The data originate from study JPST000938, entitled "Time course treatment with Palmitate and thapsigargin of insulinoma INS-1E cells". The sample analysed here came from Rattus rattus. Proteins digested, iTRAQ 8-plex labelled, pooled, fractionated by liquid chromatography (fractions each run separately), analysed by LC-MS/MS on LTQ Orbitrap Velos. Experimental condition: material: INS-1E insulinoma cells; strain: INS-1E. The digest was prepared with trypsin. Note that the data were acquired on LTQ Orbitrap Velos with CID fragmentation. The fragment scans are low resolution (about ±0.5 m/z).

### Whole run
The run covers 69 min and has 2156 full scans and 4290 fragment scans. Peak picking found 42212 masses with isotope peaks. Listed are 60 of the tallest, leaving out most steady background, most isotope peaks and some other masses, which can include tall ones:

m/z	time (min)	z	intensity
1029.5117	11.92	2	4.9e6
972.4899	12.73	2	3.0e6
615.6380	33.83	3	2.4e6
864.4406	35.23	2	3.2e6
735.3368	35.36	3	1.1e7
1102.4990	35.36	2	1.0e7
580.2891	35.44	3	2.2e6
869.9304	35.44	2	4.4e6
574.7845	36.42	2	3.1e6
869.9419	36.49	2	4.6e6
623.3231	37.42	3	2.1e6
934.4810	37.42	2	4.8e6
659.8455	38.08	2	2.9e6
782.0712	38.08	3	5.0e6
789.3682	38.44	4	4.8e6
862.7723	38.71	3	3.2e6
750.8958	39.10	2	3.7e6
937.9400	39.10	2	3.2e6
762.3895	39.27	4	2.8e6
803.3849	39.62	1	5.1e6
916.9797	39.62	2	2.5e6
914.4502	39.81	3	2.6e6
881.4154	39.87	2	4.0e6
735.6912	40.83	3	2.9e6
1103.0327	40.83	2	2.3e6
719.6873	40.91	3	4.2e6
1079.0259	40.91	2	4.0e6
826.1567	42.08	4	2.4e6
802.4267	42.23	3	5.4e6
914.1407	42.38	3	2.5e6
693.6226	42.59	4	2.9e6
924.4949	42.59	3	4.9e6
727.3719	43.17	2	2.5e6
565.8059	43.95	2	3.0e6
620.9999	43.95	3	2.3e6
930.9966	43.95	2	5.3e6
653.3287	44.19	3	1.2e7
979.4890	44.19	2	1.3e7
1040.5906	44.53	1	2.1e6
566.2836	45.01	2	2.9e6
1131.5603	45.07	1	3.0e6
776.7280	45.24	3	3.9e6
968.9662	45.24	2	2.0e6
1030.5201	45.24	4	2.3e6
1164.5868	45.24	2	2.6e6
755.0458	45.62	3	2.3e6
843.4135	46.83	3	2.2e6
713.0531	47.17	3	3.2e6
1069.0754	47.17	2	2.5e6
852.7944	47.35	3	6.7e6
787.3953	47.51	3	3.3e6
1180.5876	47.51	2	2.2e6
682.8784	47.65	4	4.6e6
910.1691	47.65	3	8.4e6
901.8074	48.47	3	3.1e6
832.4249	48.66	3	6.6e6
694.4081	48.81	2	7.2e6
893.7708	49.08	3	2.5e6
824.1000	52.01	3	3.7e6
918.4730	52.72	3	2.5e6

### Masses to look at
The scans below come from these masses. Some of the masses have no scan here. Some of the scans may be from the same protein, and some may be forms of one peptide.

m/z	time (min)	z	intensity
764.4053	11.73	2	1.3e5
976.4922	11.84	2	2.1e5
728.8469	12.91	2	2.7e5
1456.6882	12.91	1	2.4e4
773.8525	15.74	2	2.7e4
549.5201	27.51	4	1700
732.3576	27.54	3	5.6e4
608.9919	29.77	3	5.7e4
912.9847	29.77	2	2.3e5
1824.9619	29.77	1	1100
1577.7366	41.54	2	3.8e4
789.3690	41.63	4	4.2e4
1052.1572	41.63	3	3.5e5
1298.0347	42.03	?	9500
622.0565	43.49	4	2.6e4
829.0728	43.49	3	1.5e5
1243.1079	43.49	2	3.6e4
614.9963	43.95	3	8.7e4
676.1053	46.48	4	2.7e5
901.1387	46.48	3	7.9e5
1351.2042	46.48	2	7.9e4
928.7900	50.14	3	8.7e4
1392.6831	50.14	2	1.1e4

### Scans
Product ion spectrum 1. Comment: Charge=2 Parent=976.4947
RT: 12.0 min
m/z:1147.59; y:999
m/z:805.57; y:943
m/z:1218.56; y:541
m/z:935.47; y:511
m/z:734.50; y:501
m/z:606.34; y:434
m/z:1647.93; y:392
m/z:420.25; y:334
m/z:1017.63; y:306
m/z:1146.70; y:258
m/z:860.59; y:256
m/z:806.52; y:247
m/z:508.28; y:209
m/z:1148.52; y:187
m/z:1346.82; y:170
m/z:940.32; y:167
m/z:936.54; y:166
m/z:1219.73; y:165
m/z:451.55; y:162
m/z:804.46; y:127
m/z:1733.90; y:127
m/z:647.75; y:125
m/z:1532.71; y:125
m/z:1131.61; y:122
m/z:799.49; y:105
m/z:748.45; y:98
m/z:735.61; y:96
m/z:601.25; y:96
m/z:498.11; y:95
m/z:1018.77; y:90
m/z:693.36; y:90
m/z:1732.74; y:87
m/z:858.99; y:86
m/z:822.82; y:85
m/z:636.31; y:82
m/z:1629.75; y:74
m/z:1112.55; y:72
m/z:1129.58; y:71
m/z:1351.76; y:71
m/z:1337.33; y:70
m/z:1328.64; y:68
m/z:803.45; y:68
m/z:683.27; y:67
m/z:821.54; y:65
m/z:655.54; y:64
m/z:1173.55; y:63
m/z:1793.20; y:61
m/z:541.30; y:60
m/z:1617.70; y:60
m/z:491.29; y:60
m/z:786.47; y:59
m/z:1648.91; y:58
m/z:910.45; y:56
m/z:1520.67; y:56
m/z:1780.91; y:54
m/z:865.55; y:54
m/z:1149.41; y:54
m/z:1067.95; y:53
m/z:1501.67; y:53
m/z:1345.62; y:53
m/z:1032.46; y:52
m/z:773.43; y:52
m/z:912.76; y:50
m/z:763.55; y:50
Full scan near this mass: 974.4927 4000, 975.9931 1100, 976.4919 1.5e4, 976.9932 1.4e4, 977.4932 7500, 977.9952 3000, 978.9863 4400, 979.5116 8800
Marked peaks: b(1)+ at 420.25, b(2)+ at 491.29, y(2)+ at 508.28, b(3)+ at 606.34, b(4)+ at 693.36, y(4)+ at 734.50, y(4)+ M+1 at 735.61, b(5)-H2O+ at 803.45, b(5)-NH3+ at 804.46, y(5)+ at 805.57, y(5)+ M+1 at 806.52, b(5)+ at 821.54, b(6)+ at 935.47, b(6)+ M+1 at 936.54, y(7)+ at 1017.63, y(7)+ M+1 at 1018.77, b(7)+ at 1032.46, b(8)-H2O+ at 1129.58, y(8)+ at 1131.61, b(8)+ at 1147.59, b(8)+ M+1 at 1148.52, b(9)+ at 1218.56, b(9)+ M+1 at 1219.73, y(10)-H2O+ at 1328.64, y(10)+ at 1346.82, b(12)+ at 1501.67, y(12)+ at 1532.71
Match: (+304.21)-DADSQNPDAPEGK(+304.21) (firm)
Protein: Coatomer subunit alpha (Copa, G3V6T1, Rattus norvegicus)

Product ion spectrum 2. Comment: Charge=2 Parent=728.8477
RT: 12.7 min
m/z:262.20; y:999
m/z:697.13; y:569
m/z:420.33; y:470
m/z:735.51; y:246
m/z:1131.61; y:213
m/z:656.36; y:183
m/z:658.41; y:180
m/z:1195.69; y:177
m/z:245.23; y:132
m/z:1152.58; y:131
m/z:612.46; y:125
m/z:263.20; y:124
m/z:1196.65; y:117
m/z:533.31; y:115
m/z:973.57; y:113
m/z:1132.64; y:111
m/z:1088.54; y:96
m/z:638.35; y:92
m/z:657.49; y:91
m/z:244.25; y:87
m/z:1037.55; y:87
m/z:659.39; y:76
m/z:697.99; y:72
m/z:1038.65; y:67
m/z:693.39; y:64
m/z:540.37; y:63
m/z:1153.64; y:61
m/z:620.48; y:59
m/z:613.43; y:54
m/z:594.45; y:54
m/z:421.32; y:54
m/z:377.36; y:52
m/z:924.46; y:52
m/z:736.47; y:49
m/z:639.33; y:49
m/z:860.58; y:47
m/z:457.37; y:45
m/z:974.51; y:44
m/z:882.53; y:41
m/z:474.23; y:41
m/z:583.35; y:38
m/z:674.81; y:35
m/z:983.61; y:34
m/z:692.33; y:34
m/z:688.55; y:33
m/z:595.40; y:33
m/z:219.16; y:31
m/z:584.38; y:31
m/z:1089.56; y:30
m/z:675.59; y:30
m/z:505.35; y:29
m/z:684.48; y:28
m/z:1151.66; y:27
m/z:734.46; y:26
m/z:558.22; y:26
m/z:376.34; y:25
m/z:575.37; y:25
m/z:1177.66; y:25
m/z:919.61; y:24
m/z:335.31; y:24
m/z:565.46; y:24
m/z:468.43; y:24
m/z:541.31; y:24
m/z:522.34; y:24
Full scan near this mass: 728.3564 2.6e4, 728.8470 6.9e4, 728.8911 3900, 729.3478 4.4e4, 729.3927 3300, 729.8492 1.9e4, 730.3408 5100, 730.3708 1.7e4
Marked peaks: y(2)-H2O+ at 244.25, y(2)-NH3+ at 245.23, y(2)+ at 262.20, y(3)+ at 377.36, b(1)+ at 420.33, b(1)+ M+1 at 421.32, y(4)-NH3+ at 457.37, y(4)+ at 474.23, a(2)+ at 505.35, b(2)+ at 533.31, y(5)+ at 575.37, b(3)+ at 620.48, b(4)+ at 735.51, b(4)+ M+1 at 736.47, b(5)+ at 882.53, y(8)+ at 924.46, b(6)+ at 983.61, y(9)+ at 1037.55, y(9)+ M+1 at 1038.65, b(8)-H2O+ at 1177.66, b(8)+ at 1195.69, b(8)+ M+1 at 1196.65
Match: (+304.21)-DISDM(+15.99)TPDSR (firm)
Protein: Trafficking protein particle complex subunit 12 (Trappc12, D3ZE49, Rattus norvegicus)

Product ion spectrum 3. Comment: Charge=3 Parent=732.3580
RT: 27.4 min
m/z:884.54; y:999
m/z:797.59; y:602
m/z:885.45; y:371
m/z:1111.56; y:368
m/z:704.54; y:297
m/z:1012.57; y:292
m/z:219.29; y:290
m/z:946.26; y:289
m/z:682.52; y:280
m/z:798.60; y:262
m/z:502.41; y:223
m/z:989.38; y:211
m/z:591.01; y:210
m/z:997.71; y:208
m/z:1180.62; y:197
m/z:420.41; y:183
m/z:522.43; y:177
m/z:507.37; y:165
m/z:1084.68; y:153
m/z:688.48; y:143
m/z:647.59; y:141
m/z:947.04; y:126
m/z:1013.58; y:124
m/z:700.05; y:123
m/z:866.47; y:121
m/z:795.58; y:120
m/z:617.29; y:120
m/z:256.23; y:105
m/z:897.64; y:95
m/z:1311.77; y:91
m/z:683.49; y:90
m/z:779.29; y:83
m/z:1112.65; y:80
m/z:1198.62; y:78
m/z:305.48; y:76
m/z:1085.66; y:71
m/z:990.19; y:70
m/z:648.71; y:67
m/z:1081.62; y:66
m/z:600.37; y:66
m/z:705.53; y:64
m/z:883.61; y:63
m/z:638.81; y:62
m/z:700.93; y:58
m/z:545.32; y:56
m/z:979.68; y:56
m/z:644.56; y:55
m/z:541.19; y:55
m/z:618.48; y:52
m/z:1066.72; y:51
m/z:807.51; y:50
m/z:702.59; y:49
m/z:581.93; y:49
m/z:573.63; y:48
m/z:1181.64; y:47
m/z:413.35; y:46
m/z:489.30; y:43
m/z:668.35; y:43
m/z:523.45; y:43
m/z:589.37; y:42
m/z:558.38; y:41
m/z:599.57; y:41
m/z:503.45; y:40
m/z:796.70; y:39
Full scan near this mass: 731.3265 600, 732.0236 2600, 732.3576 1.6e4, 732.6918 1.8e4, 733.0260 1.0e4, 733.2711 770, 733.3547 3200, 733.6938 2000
Marked peaks: b(1)+ at 420.41, b(2)-H2O+ at 489.30, b(2)+ at 507.37, y(2)+ at 522.43, y(2)+ M+1 at 523.45, b(9)-H2O++ at 591.01, b(10)-H2O++ at 647.59, y(3)+ at 682.52, y(3)+ M+1 at 683.49, b(11)++ at 700.05, y(4)+ at 797.59, y(4)+ M+1 at 798.60, y(5)-H2O+ at 866.47, y(5)+ at 884.54, y(5)+ M+1 at 885.45, b(6)+ at 897.64, y(6)-H2O+ at 979.68, y(6)+ at 997.71, b(7)+ at 1012.57, b(7)+ M+1 at 1013.58, y(7)-H2O+ at 1066.72, y(7)+ at 1084.68, y(7)+ M+1 at 1085.66, b(8)+ at 1111.56, b(8)+ M+1 at 1112.65, b(9)-H2O+ at 1180.62, b(9)-H2O+ M+1 at 1181.64, b(9)+ at 1198.62, b(10)+ at 1311.77
Match: (+304.21)-DSSESSDVSLSDC(+57.02)K(+304.21)A (firm)
Protein: RT1 class I, locus CE16 (RT1-CE16, A0ABK0L6U0, Rattus norvegicus)

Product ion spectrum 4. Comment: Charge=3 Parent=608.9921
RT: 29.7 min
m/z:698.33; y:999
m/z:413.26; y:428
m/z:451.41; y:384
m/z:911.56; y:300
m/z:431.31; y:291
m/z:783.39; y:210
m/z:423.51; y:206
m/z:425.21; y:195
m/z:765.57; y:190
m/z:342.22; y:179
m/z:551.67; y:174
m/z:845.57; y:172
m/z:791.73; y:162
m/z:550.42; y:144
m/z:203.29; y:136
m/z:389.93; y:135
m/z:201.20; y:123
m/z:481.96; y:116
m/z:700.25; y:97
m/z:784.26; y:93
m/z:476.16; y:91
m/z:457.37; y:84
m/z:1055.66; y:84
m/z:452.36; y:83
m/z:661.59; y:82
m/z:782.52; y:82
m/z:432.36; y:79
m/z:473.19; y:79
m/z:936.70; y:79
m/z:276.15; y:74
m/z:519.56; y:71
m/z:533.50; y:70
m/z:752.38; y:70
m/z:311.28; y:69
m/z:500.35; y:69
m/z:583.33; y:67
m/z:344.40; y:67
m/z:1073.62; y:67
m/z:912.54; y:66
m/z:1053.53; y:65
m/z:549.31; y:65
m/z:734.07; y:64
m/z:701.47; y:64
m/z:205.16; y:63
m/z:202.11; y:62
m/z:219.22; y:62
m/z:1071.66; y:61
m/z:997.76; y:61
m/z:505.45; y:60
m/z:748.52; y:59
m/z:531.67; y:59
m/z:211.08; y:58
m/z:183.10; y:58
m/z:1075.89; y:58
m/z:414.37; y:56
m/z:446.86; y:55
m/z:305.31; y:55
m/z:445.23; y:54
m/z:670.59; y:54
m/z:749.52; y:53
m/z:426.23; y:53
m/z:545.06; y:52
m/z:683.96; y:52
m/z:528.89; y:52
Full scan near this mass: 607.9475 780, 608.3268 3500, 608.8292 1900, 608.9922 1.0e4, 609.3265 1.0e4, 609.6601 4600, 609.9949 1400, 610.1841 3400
Marked peaks: b(3)-H2O+ at 342.22, b(4)-H2O+ at 413.26, b(4)-H2O+ M+1 at 414.37, y(5)++ at 423.51, b(4)+ at 431.31, b(4)+ M+1 at 432.36, y(1)+ at 451.41, y(1)+ M+1 at 452.36, b(11)-H2O++ at 481.96, y(12)++ at 698.33, y(4)+ at 748.52, y(5)+ at 845.57
Match: (+42.01)-SETAPAAPAAAPPAEK(+304.21) (good)
Protein: H1.2 linker histone, cluster member (H1f2, A0A0G2K654, Rattus norvegicus)

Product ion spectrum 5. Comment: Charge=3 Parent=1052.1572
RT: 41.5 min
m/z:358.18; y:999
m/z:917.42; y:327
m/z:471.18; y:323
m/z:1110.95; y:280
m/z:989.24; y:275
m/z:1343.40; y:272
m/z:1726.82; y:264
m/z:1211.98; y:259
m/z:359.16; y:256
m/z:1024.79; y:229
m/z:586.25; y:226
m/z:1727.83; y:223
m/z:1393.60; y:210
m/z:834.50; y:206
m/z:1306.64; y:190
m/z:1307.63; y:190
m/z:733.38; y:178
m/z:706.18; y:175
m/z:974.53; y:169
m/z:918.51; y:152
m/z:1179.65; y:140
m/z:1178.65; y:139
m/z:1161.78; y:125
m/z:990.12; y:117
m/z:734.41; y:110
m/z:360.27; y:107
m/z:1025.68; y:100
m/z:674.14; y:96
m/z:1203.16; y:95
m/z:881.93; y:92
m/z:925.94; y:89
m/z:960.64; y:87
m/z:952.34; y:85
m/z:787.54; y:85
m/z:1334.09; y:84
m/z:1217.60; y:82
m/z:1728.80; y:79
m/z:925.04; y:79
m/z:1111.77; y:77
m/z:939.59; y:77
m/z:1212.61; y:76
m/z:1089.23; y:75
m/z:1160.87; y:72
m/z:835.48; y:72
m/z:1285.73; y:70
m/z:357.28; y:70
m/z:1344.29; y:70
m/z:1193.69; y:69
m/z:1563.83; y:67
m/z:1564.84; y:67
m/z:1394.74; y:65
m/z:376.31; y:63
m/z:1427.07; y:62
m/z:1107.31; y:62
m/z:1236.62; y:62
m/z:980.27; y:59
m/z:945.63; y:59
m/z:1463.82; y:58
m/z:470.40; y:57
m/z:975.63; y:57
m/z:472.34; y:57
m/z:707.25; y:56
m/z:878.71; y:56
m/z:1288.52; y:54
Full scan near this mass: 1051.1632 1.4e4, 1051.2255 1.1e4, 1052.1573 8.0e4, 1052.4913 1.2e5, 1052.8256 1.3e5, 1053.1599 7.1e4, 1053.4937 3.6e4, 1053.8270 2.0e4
Marked peaks: b(3)+ at 358.18, b(3)+ M+1 at 359.16, b(4)+ at 471.18, b(4)+ M+1 at 472.34, b(5)+ at 586.25, y(9)++ at 706.18, b(6)+ at 733.38, b(6)+ M+1 at 734.41, y(10)++ at 787.54, b(7)+ at 834.50, b(7)+ M+1 at 835.48, y(5)+ at 878.71, b(8)-H2O+ at 917.42, b(8)-H2O+ M+1 at 918.51, y(13)++ at 925.04, y(14)++ at 960.64, b(9)-H2O+ at 974.53, b(9)-H2O+ M+1 at 975.63, y(15)-H2O++ at 980.27, y(15)++ at 989.24, y(16)++ at 1024.79, y(18)++ at 1110.95, b(11)+ at 1178.65, y(20)++ at 1211.98, b(12)-H2O+ at 1217.60, b(13)-H2O+ at 1288.52, b(13)+ at 1306.64, b(13)+ M+1 at 1307.63, b(14)+ at 1393.60, b(14)+ M+1 at 1394.74, y(24)++ at 1463.82, b(17)-H2O+ at 1726.82, b(17)-H2O+ M+1 at 1727.83
Match: (+42.01)-ADEIDFTTGDAGASSTYPM(+15.99)QC(+57.02)SALRK(+304.21) (firm)
Protein: Eukaryotic translation initiation factor 5A (Eif5a2, G3V7J7, Rattus norvegicus)

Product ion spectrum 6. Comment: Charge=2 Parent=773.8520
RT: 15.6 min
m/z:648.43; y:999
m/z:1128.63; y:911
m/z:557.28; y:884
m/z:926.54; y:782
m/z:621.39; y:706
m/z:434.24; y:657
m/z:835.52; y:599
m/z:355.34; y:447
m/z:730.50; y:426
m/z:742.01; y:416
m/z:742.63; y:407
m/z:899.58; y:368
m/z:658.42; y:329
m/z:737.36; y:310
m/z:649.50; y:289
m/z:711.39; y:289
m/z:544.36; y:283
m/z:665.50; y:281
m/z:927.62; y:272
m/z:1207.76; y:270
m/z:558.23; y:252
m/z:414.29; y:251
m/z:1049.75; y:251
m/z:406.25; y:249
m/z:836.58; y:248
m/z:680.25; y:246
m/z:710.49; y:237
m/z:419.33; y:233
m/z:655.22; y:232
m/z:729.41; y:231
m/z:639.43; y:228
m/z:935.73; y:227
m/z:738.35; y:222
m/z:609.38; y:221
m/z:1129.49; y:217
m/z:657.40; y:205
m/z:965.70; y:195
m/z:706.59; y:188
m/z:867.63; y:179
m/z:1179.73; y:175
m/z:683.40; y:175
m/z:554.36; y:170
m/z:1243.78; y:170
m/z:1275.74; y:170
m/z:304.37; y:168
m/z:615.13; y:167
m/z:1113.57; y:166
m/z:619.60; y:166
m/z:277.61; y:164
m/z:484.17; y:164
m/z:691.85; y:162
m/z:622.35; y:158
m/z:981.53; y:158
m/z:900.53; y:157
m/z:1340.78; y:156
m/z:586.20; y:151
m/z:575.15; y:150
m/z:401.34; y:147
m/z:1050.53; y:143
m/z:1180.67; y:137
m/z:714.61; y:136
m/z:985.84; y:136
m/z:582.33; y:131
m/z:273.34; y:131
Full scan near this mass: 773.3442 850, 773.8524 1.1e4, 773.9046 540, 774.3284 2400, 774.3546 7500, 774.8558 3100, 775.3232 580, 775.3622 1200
Marked peaks: y(3)-H2O+ at 401.34, y(3)+ at 419.33, b(1)+ at 434.24, y(9)++ at 557.28, y(5)+ at 621.39, y(5)+ M+1 at 622.35, b(3)+ at 648.43, b(3)+ M+1 at 649.50, y(7)+ at 899.58, y(7)+ M+1 at 900.53, b(5)+ at 926.54, b(5)+ M+1 at 927.62, y(9)+ at 1113.57, b(7)+ at 1128.63, b(7)+ M+1 at 1129.49, b(8)+ at 1275.74
Match: (+304.21)-EVDYDSDM(+15.99)PR (good)
Protein: GTP-binding protein 2 (Gtpbp2, A6JIT1, Rattus norvegicus)

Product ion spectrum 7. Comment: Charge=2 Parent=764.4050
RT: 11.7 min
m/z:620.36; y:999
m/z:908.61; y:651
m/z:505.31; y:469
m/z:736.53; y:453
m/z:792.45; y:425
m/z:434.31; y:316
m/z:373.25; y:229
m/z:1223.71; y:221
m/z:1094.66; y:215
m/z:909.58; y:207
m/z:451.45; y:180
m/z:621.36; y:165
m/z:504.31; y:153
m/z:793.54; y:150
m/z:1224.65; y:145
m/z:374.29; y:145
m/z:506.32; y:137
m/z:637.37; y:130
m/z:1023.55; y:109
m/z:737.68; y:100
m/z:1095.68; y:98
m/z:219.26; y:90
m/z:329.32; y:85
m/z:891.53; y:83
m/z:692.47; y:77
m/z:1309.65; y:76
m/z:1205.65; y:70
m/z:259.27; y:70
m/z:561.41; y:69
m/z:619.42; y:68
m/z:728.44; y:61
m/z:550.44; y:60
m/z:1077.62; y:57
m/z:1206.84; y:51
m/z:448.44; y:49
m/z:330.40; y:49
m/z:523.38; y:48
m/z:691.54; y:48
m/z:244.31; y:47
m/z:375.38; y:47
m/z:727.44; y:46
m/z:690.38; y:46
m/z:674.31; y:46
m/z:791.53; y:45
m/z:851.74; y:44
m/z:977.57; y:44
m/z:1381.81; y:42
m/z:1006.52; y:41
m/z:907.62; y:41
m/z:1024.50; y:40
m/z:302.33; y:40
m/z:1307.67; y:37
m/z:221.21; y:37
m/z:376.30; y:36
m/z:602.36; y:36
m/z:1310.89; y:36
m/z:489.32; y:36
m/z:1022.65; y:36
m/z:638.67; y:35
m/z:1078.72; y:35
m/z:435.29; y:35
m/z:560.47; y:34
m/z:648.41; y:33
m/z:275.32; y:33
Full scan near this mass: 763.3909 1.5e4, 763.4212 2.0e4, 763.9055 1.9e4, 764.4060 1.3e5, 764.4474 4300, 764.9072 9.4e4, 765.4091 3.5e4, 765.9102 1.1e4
Marked peaks: b(1)+ at 434.31, b(1)+ M+1 at 435.29, y(1)+ at 451.45, b(2)+ at 505.31, b(2)+ M+1 at 506.32, b(3)-H2O+ at 602.36, y(3)-H2O+ at 619.42, b(3)+ at 620.36, b(3)+ M+1 at 621.36, y(3)+ at 637.37, y(4)+ at 736.53, y(4)+ M+1 at 737.68, b(5)+ at 792.45, b(5)+ M+1 at 793.54, b(6)+ at 891.53, y(6)+ at 908.61, y(6)+ M+1 at 909.58, y(7)-NH3+ at 1006.52, y(7)+ at 1023.55, y(7)+ M+1 at 1024.50, y(8)+ at 1094.66, y(8)+ M+1 at 1095.68
Match: (+304.21)-EAN(+0.98)GDVGEK(+304.21) (firm)
Protein: Nucleolar RNA helicase 2 (Ddx21, Q3B8Q1, Rattus norvegicus)

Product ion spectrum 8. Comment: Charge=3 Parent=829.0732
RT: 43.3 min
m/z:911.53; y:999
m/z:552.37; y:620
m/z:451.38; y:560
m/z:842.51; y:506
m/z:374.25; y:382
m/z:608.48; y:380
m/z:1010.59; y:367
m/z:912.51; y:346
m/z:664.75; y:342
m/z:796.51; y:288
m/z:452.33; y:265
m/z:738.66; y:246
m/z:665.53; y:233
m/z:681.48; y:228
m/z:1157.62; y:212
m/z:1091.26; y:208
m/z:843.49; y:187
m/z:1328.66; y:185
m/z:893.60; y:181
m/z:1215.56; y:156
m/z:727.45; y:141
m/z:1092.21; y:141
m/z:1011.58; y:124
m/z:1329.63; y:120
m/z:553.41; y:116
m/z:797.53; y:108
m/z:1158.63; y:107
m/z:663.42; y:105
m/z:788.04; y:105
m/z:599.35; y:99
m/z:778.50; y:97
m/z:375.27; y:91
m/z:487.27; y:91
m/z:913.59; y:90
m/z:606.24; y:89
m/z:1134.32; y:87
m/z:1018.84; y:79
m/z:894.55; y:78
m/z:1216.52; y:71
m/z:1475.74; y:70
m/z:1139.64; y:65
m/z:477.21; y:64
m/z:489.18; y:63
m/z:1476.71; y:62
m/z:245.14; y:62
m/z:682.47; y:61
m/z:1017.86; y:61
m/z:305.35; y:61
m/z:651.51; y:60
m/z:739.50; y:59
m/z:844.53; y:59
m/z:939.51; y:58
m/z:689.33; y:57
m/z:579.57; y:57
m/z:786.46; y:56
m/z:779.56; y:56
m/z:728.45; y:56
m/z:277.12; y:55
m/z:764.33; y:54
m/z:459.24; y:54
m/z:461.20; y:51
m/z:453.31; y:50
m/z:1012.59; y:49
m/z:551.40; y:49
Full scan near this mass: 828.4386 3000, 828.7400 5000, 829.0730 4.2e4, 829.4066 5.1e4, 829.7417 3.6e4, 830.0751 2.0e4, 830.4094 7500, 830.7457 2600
Marked peaks: y(1)+ at 451.38, y(2)+ at 552.37, y(2)+ M+1 at 553.41, y(7)++ at 579.57, b(2)+ at 599.35, b(7)++ at 608.48, y(3)-H2O+ at 663.42, b(8)++ at 664.75, y(3)+ at 681.48, y(3)+ M+1 at 682.47, b(3)+ at 727.45, b(3)+ M+1 at 728.45, b(9)++ at 738.66, y(4)-H2O+ at 778.50, y(4)-H2O+ M+1 at 779.56, b(10)++ at 788.04, y(4)+ at 796.51, y(4)+ M+1 at 797.53, b(4)+ at 842.51, b(4)+ M+1 at 843.49, y(5)-H2O+ at 893.60, y(5)-H2O+ M+1 at 894.55, y(5)+ at 911.53, y(5)+ M+1 at 912.51, b(5)+ at 939.51, y(6)+ at 1010.59, y(6)+ M+1 at 1011.58, y(7)-H2O+ at 1139.64, y(7)+ at 1157.62, y(7)+ M+1 at 1158.63, b(7)+ at 1215.56, b(7)+ M+1 at 1216.52, b(8)+ at 1328.66, b(8)+ M+1 at 1329.63, b(9)+ at 1475.74, b(9)+ M+1 at 1476.71
Match: (+304.21)-FM(+15.99)QDPM(+15.99)EIFVDDETK(+304.21) (firm)
Protein: Spliceosome RNA helicase Ddx39b (Ddx39b, Q63413, Rattus norvegicus)

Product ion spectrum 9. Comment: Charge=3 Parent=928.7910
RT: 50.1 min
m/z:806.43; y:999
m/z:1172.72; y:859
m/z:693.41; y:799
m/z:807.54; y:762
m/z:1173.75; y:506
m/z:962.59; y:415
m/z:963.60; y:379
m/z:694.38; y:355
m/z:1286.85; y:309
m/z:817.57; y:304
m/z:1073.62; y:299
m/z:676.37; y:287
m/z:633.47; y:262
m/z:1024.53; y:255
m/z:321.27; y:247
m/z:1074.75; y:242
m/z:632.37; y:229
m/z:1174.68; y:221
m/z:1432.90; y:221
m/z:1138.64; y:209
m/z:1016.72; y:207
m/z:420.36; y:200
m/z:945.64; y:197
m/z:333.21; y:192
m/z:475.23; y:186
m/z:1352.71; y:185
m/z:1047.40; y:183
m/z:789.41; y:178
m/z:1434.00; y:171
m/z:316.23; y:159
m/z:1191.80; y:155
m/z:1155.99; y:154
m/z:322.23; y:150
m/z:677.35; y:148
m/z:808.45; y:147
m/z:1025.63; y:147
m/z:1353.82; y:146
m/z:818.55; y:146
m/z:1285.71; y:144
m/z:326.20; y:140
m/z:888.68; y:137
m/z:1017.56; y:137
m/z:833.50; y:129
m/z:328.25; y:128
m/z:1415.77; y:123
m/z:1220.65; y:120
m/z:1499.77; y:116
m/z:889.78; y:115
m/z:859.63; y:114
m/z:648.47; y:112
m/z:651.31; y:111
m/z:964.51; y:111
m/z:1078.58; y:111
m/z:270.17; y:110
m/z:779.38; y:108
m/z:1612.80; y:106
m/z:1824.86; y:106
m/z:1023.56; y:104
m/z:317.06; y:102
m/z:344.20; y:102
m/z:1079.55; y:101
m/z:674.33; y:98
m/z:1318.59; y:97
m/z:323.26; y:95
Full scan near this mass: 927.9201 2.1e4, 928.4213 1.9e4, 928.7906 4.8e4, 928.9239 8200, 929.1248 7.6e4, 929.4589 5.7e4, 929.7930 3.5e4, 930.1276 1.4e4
Marked peaks: y(3)-NH3+ at 344.20, b(1)+ at 420.36, y(4)+ at 475.23, b(3)+ at 632.37, y(5)-NH3+ at 676.37, y(5)-NH3+ M+1 at 677.35, y(5)+ at 693.41, y(5)+ M+1 at 694.38, y(6)-NH3+ at 789.41, y(6)+ at 806.43, b(5)+ at 817.57, b(5)+ M+1 at 818.55, b(6)+ at 888.68, y(8)+ at 962.59, b(7)+ at 1016.72, b(7)+ M+1 at 1017.56, b(8)+ at 1073.62, b(8)+ M+1 at 1074.75, b(18)++ at 1155.99, b(9)+ at 1172.72, b(9)+ M+1 at 1173.75, y(10)-NH3+ at 1220.65, b(10)+ at 1285.71, y(11)+ at 1352.71, y(11)+ M+1 at 1353.82, b(11)+ at 1432.90, b(11)+ M+1 at 1434.00, y(12)+ at 1499.77, y(13)+ at 1612.80
Match: (+304.21)-DVLGQAQGVLFDC(+57.02)DGVLW(+31.99)NGER (good)
Protein: Chronophin (Pdxp, Q8VD52, Rattus norvegicus)

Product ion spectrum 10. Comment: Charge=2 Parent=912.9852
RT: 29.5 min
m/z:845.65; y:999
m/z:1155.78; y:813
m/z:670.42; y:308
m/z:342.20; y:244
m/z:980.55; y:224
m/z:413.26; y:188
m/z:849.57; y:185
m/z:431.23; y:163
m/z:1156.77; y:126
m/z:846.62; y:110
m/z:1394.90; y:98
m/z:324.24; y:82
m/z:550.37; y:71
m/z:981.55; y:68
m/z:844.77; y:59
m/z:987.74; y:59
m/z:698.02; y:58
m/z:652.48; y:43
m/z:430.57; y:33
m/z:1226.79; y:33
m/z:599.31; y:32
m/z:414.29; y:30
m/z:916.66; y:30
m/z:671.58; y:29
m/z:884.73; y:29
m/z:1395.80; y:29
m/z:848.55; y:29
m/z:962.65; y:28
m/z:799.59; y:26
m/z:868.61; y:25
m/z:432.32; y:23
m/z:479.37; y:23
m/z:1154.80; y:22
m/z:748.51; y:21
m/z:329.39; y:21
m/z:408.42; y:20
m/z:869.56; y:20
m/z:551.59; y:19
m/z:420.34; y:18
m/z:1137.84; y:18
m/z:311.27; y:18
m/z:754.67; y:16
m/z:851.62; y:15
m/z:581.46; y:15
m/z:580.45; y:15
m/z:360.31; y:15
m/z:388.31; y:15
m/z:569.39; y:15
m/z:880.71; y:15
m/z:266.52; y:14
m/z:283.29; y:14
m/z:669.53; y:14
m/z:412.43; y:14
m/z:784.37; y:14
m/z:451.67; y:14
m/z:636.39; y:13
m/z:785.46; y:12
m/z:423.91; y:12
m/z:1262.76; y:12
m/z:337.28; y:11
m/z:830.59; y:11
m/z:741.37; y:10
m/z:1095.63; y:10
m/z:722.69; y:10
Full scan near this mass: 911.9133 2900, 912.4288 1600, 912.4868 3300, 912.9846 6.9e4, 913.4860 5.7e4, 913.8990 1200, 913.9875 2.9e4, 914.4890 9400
The same neutral mass as scan 4, in a different charge state and at about the same time. Shared peaks include scan 4's b(4)+, y(4)+, y(5)+ and y(12)++.
Marked peaks: b(3)-H2O+ at 342.20, b(4)-H2O+ at 413.26, b(4)+ at 431.23, b(4)+ M+1 at 432.32, y(2)+ at 580.45, b(6)+ at 599.31, b(7)-H2O+ at 652.48, b(7)+ at 670.42, b(7)+ M+1 at 671.58, y(12)++ at 698.02, y(4)+ at 748.51, y(5)+ at 845.65, y(5)+ M+1 at 846.62, y(15)++ at 848.55, y(6)+ at 916.66, b(11)-H2O+ at 962.65, b(11)+ at 980.55, b(11)+ M+1 at 981.55, y(7)+ at 987.74, y(9)+ at 1155.78, y(9)+ M+1 at 1156.77, y(10)+ at 1226.79, y(12)+ at 1394.90, y(12)+ M+1 at 1395.80
Match: (+42.01)-SETAPAAPAAAPPAEK(+304.21) (firm)
Protein: H1.2 linker histone, cluster member (H1f2, A0A0G2K654, Rattus norvegicus)

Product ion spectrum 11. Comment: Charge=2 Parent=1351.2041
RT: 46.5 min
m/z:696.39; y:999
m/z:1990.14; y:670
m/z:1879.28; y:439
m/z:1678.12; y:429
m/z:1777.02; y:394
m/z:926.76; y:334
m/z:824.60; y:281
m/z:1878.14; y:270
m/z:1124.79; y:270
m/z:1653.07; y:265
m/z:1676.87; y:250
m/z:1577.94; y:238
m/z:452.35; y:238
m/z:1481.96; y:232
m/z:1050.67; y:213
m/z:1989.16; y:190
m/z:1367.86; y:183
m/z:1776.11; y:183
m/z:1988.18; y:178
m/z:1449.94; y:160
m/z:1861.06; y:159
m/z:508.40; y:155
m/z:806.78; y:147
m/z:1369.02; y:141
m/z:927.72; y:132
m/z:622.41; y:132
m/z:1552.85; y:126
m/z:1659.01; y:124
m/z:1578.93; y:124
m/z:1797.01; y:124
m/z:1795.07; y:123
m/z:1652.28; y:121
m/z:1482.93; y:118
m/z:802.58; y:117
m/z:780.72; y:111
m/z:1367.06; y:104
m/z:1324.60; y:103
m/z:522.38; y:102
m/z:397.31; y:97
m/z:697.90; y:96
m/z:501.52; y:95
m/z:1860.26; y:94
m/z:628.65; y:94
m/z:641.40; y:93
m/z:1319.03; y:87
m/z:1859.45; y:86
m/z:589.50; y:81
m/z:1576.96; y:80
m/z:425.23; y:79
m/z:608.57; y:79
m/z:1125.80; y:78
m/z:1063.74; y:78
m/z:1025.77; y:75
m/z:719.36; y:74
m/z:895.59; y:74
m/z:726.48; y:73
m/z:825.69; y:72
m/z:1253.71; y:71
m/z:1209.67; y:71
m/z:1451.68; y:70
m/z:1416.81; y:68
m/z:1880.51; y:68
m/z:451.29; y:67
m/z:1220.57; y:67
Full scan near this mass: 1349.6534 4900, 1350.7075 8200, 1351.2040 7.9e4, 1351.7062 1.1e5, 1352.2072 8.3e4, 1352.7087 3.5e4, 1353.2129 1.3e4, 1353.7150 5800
Marked peaks: y(1)+ at 451.29, b(1)+ at 452.35, y(2)+ at 508.40, b(3)+ or y(4)+ at 696.39, b(4)+ at 824.60, y(6)+ at 926.76, y(6)+ M+1 at 927.72, y(7)+ at 1025.77, b(6)+ at 1050.67, y(8)+ at 1124.79, b(8)+ at 1220.57, y(9)+ at 1253.71, y(10)+ at 1367.06, y(11)+ at 1481.96, y(11)+ M+1 at 1482.93, y(12)-H2O+ at 1576.96, b(11)+ at 1577.94, b(11)+ M+1 at 1578.93, y(13)+ at 1652.28, b(12)-H2O+ at 1659.01, b(12)+ at 1676.87, b(13)+ at 1776.11, y(15)-NH3+ at 1861.06, y(15)+ at 1878.14, b(15)-H2O+ or y(16)-H2O+ at 1988.18
Match: (+304.21)-FEDQPEGIDLEVVTESTGK(+304.21) (firm)
Protein: Transcription elongation factor SPT5 (Supt5h, A0A8I5ZR84, Rattus norvegicus)

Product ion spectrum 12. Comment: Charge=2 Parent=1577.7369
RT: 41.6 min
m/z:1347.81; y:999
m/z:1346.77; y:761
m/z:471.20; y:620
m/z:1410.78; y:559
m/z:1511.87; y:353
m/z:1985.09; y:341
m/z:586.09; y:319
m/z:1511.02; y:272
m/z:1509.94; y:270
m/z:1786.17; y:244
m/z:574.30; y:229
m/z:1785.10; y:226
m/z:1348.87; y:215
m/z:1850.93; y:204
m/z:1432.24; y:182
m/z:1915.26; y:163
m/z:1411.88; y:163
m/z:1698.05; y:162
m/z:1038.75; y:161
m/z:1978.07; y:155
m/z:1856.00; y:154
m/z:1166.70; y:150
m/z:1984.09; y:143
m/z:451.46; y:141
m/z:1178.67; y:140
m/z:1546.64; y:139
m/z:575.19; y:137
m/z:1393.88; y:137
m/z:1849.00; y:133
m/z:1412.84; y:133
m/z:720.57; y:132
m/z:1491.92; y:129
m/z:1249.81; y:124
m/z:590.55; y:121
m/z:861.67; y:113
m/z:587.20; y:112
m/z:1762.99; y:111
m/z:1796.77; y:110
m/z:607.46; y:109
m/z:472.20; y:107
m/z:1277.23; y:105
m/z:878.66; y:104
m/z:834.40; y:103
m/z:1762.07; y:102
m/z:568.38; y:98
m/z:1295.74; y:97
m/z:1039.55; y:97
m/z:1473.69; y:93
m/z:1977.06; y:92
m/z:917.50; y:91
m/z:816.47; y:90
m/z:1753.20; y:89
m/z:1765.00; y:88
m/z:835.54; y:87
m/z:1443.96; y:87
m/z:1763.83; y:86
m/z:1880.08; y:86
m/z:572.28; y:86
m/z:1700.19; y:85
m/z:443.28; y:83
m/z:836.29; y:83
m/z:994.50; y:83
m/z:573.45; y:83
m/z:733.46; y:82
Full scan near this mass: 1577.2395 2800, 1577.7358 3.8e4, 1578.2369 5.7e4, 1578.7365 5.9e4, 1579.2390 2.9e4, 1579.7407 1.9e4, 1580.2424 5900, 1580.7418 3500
The same neutral mass as scan 5, in a different charge state and at about the same time. Recurring here: that scan's b(4)+, b(5)+, b(6)+, b(7)+, b(11)+ and y(5)+.
Marked peaks: a(4)+ at 443.28, y(1)+ at 451.46, b(4)+ at 471.20, b(4)+ M+1 at 472.20, b(5)-H2O+ at 568.38, b(5)+ at 586.09, b(5)+ M+1 at 587.20, y(2)+ at 607.46, y(3)+ at 720.57, b(6)+ at 733.46, b(7)-H2O+ at 816.47, b(7)+ at 834.40, y(5)-NH3+ at 861.67, y(5)+ at 878.66, b(8)-H2O+ at 917.50, y(6)+ at 1038.75, y(6)+ M+1 at 1039.55, y(7)+ at 1166.70, b(11)+ at 1178.67, y(8)-H2O+ at 1295.74, y(9)+ at 1410.78, y(9)+ M+1 at 1411.88, y(12)+ at 1762.07, y(12)+ M+1 at 1762.99, y(13)+ at 1849.00, y(15)+ at 1977.06
Match: (+42.01)-ADEIDFTTGDAGASSTYPM(+15.99)QC(+57.02)SALRK(+304.21) (firm)
Protein: Eukaryotic translation initiation factor 5A (Eif5a2, G3V7J7, Rattus norvegicus)

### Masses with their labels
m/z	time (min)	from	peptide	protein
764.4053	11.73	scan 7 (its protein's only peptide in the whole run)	(+304.21)-EAN(+0.98)GDVGEK(+304.21)	Ddx21 (rests on one peptide)
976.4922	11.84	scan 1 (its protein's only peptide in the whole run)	(+304.21)-DADSQNPDAPEGK(+304.21)	Copa (rests on one peptide)
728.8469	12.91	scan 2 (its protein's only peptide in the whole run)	(+304.21)-DISDM(+15.99)TPDSR	Trappc12 (rests on one peptide)
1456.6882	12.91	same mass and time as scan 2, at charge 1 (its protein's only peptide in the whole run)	(+304.21)-DISDM(+15.99)TPDSR	Trappc12 (rests on one peptide)
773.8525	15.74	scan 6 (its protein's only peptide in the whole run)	(+304.21)-EVDYDSDM(+15.99)PR	Gtpbp2 (rests on one peptide)
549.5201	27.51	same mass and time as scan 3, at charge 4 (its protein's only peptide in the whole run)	(+304.21)-DSSESSDVSLSDC(+57.02)K(+304.21)A	RT1-CE16 (rests on one peptide)
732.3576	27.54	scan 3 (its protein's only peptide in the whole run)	(+304.21)-DSSESSDVSLSDC(+57.02)K(+304.21)A	RT1-CE16 (rests on one peptide)
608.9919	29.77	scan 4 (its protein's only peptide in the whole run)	(+42.01)-SETAPAAPAAAPPAEK(+304.21)	H1f2 (rests on one peptide)
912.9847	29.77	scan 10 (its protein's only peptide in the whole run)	(+42.01)-SETAPAAPAAAPPAEK(+304.21)	H1f2 (rests on one peptide)
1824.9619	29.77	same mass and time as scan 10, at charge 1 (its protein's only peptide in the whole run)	(+42.01)-SETAPAAPAAAPPAEK(+304.21)	H1f2 (rests on one peptide)
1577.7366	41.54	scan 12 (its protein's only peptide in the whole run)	(+42.01)-ADEIDFTTGDAGASSTYPM(+15.99)QC(+57.02)SALRK(+304.21)	Eif5a2 (rests on one peptide)
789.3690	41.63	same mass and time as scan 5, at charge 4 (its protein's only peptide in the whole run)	(+42.01)-ADEIDFTTGDAGASSTYPM(+15.99)QC(+57.02)SALRK(+304.21)	Eif5a2 (rests on one peptide)
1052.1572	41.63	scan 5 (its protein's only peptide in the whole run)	(+42.01)-ADEIDFTTGDAGASSTYPM(+15.99)QC(+57.02)SALRK(+304.21)	Eif5a2 (rests on one peptide)
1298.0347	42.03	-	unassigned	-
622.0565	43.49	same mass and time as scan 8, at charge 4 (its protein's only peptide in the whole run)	(+304.21)-FM(+15.99)QDPM(+15.99)EIFVDDETK(+304.21)	Ddx39b (rests on one peptide)
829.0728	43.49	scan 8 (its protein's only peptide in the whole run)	(+304.21)-FM(+15.99)QDPM(+15.99)EIFVDDETK(+304.21)	Ddx39b (rests on one peptide)
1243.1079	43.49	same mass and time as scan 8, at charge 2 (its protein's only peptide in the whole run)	(+304.21)-FM(+15.99)QDPM(+15.99)EIFVDDETK(+304.21)	Ddx39b (rests on one peptide)
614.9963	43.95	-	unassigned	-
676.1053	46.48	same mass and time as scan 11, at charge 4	(+304.21)-FEDQPEGIDLEVVTESTGK(+304.21)	Supt5h
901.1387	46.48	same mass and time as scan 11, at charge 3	(+304.21)-FEDQPEGIDLEVVTESTGK(+304.21)	Supt5h
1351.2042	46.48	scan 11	(+304.21)-FEDQPEGIDLEVVTESTGK(+304.21)	Supt5h
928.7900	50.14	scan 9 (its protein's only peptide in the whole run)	(+304.21)-DVLGQAQGVLFDC(+57.02)DGVLW(+31.99)NGER	Pdxp (rests on one peptide)
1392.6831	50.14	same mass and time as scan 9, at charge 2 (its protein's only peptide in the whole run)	(+304.21)-DVLGQAQGVLFDC(+57.02)DGVLW(+31.99)NGER	Pdxp (rests on one peptide)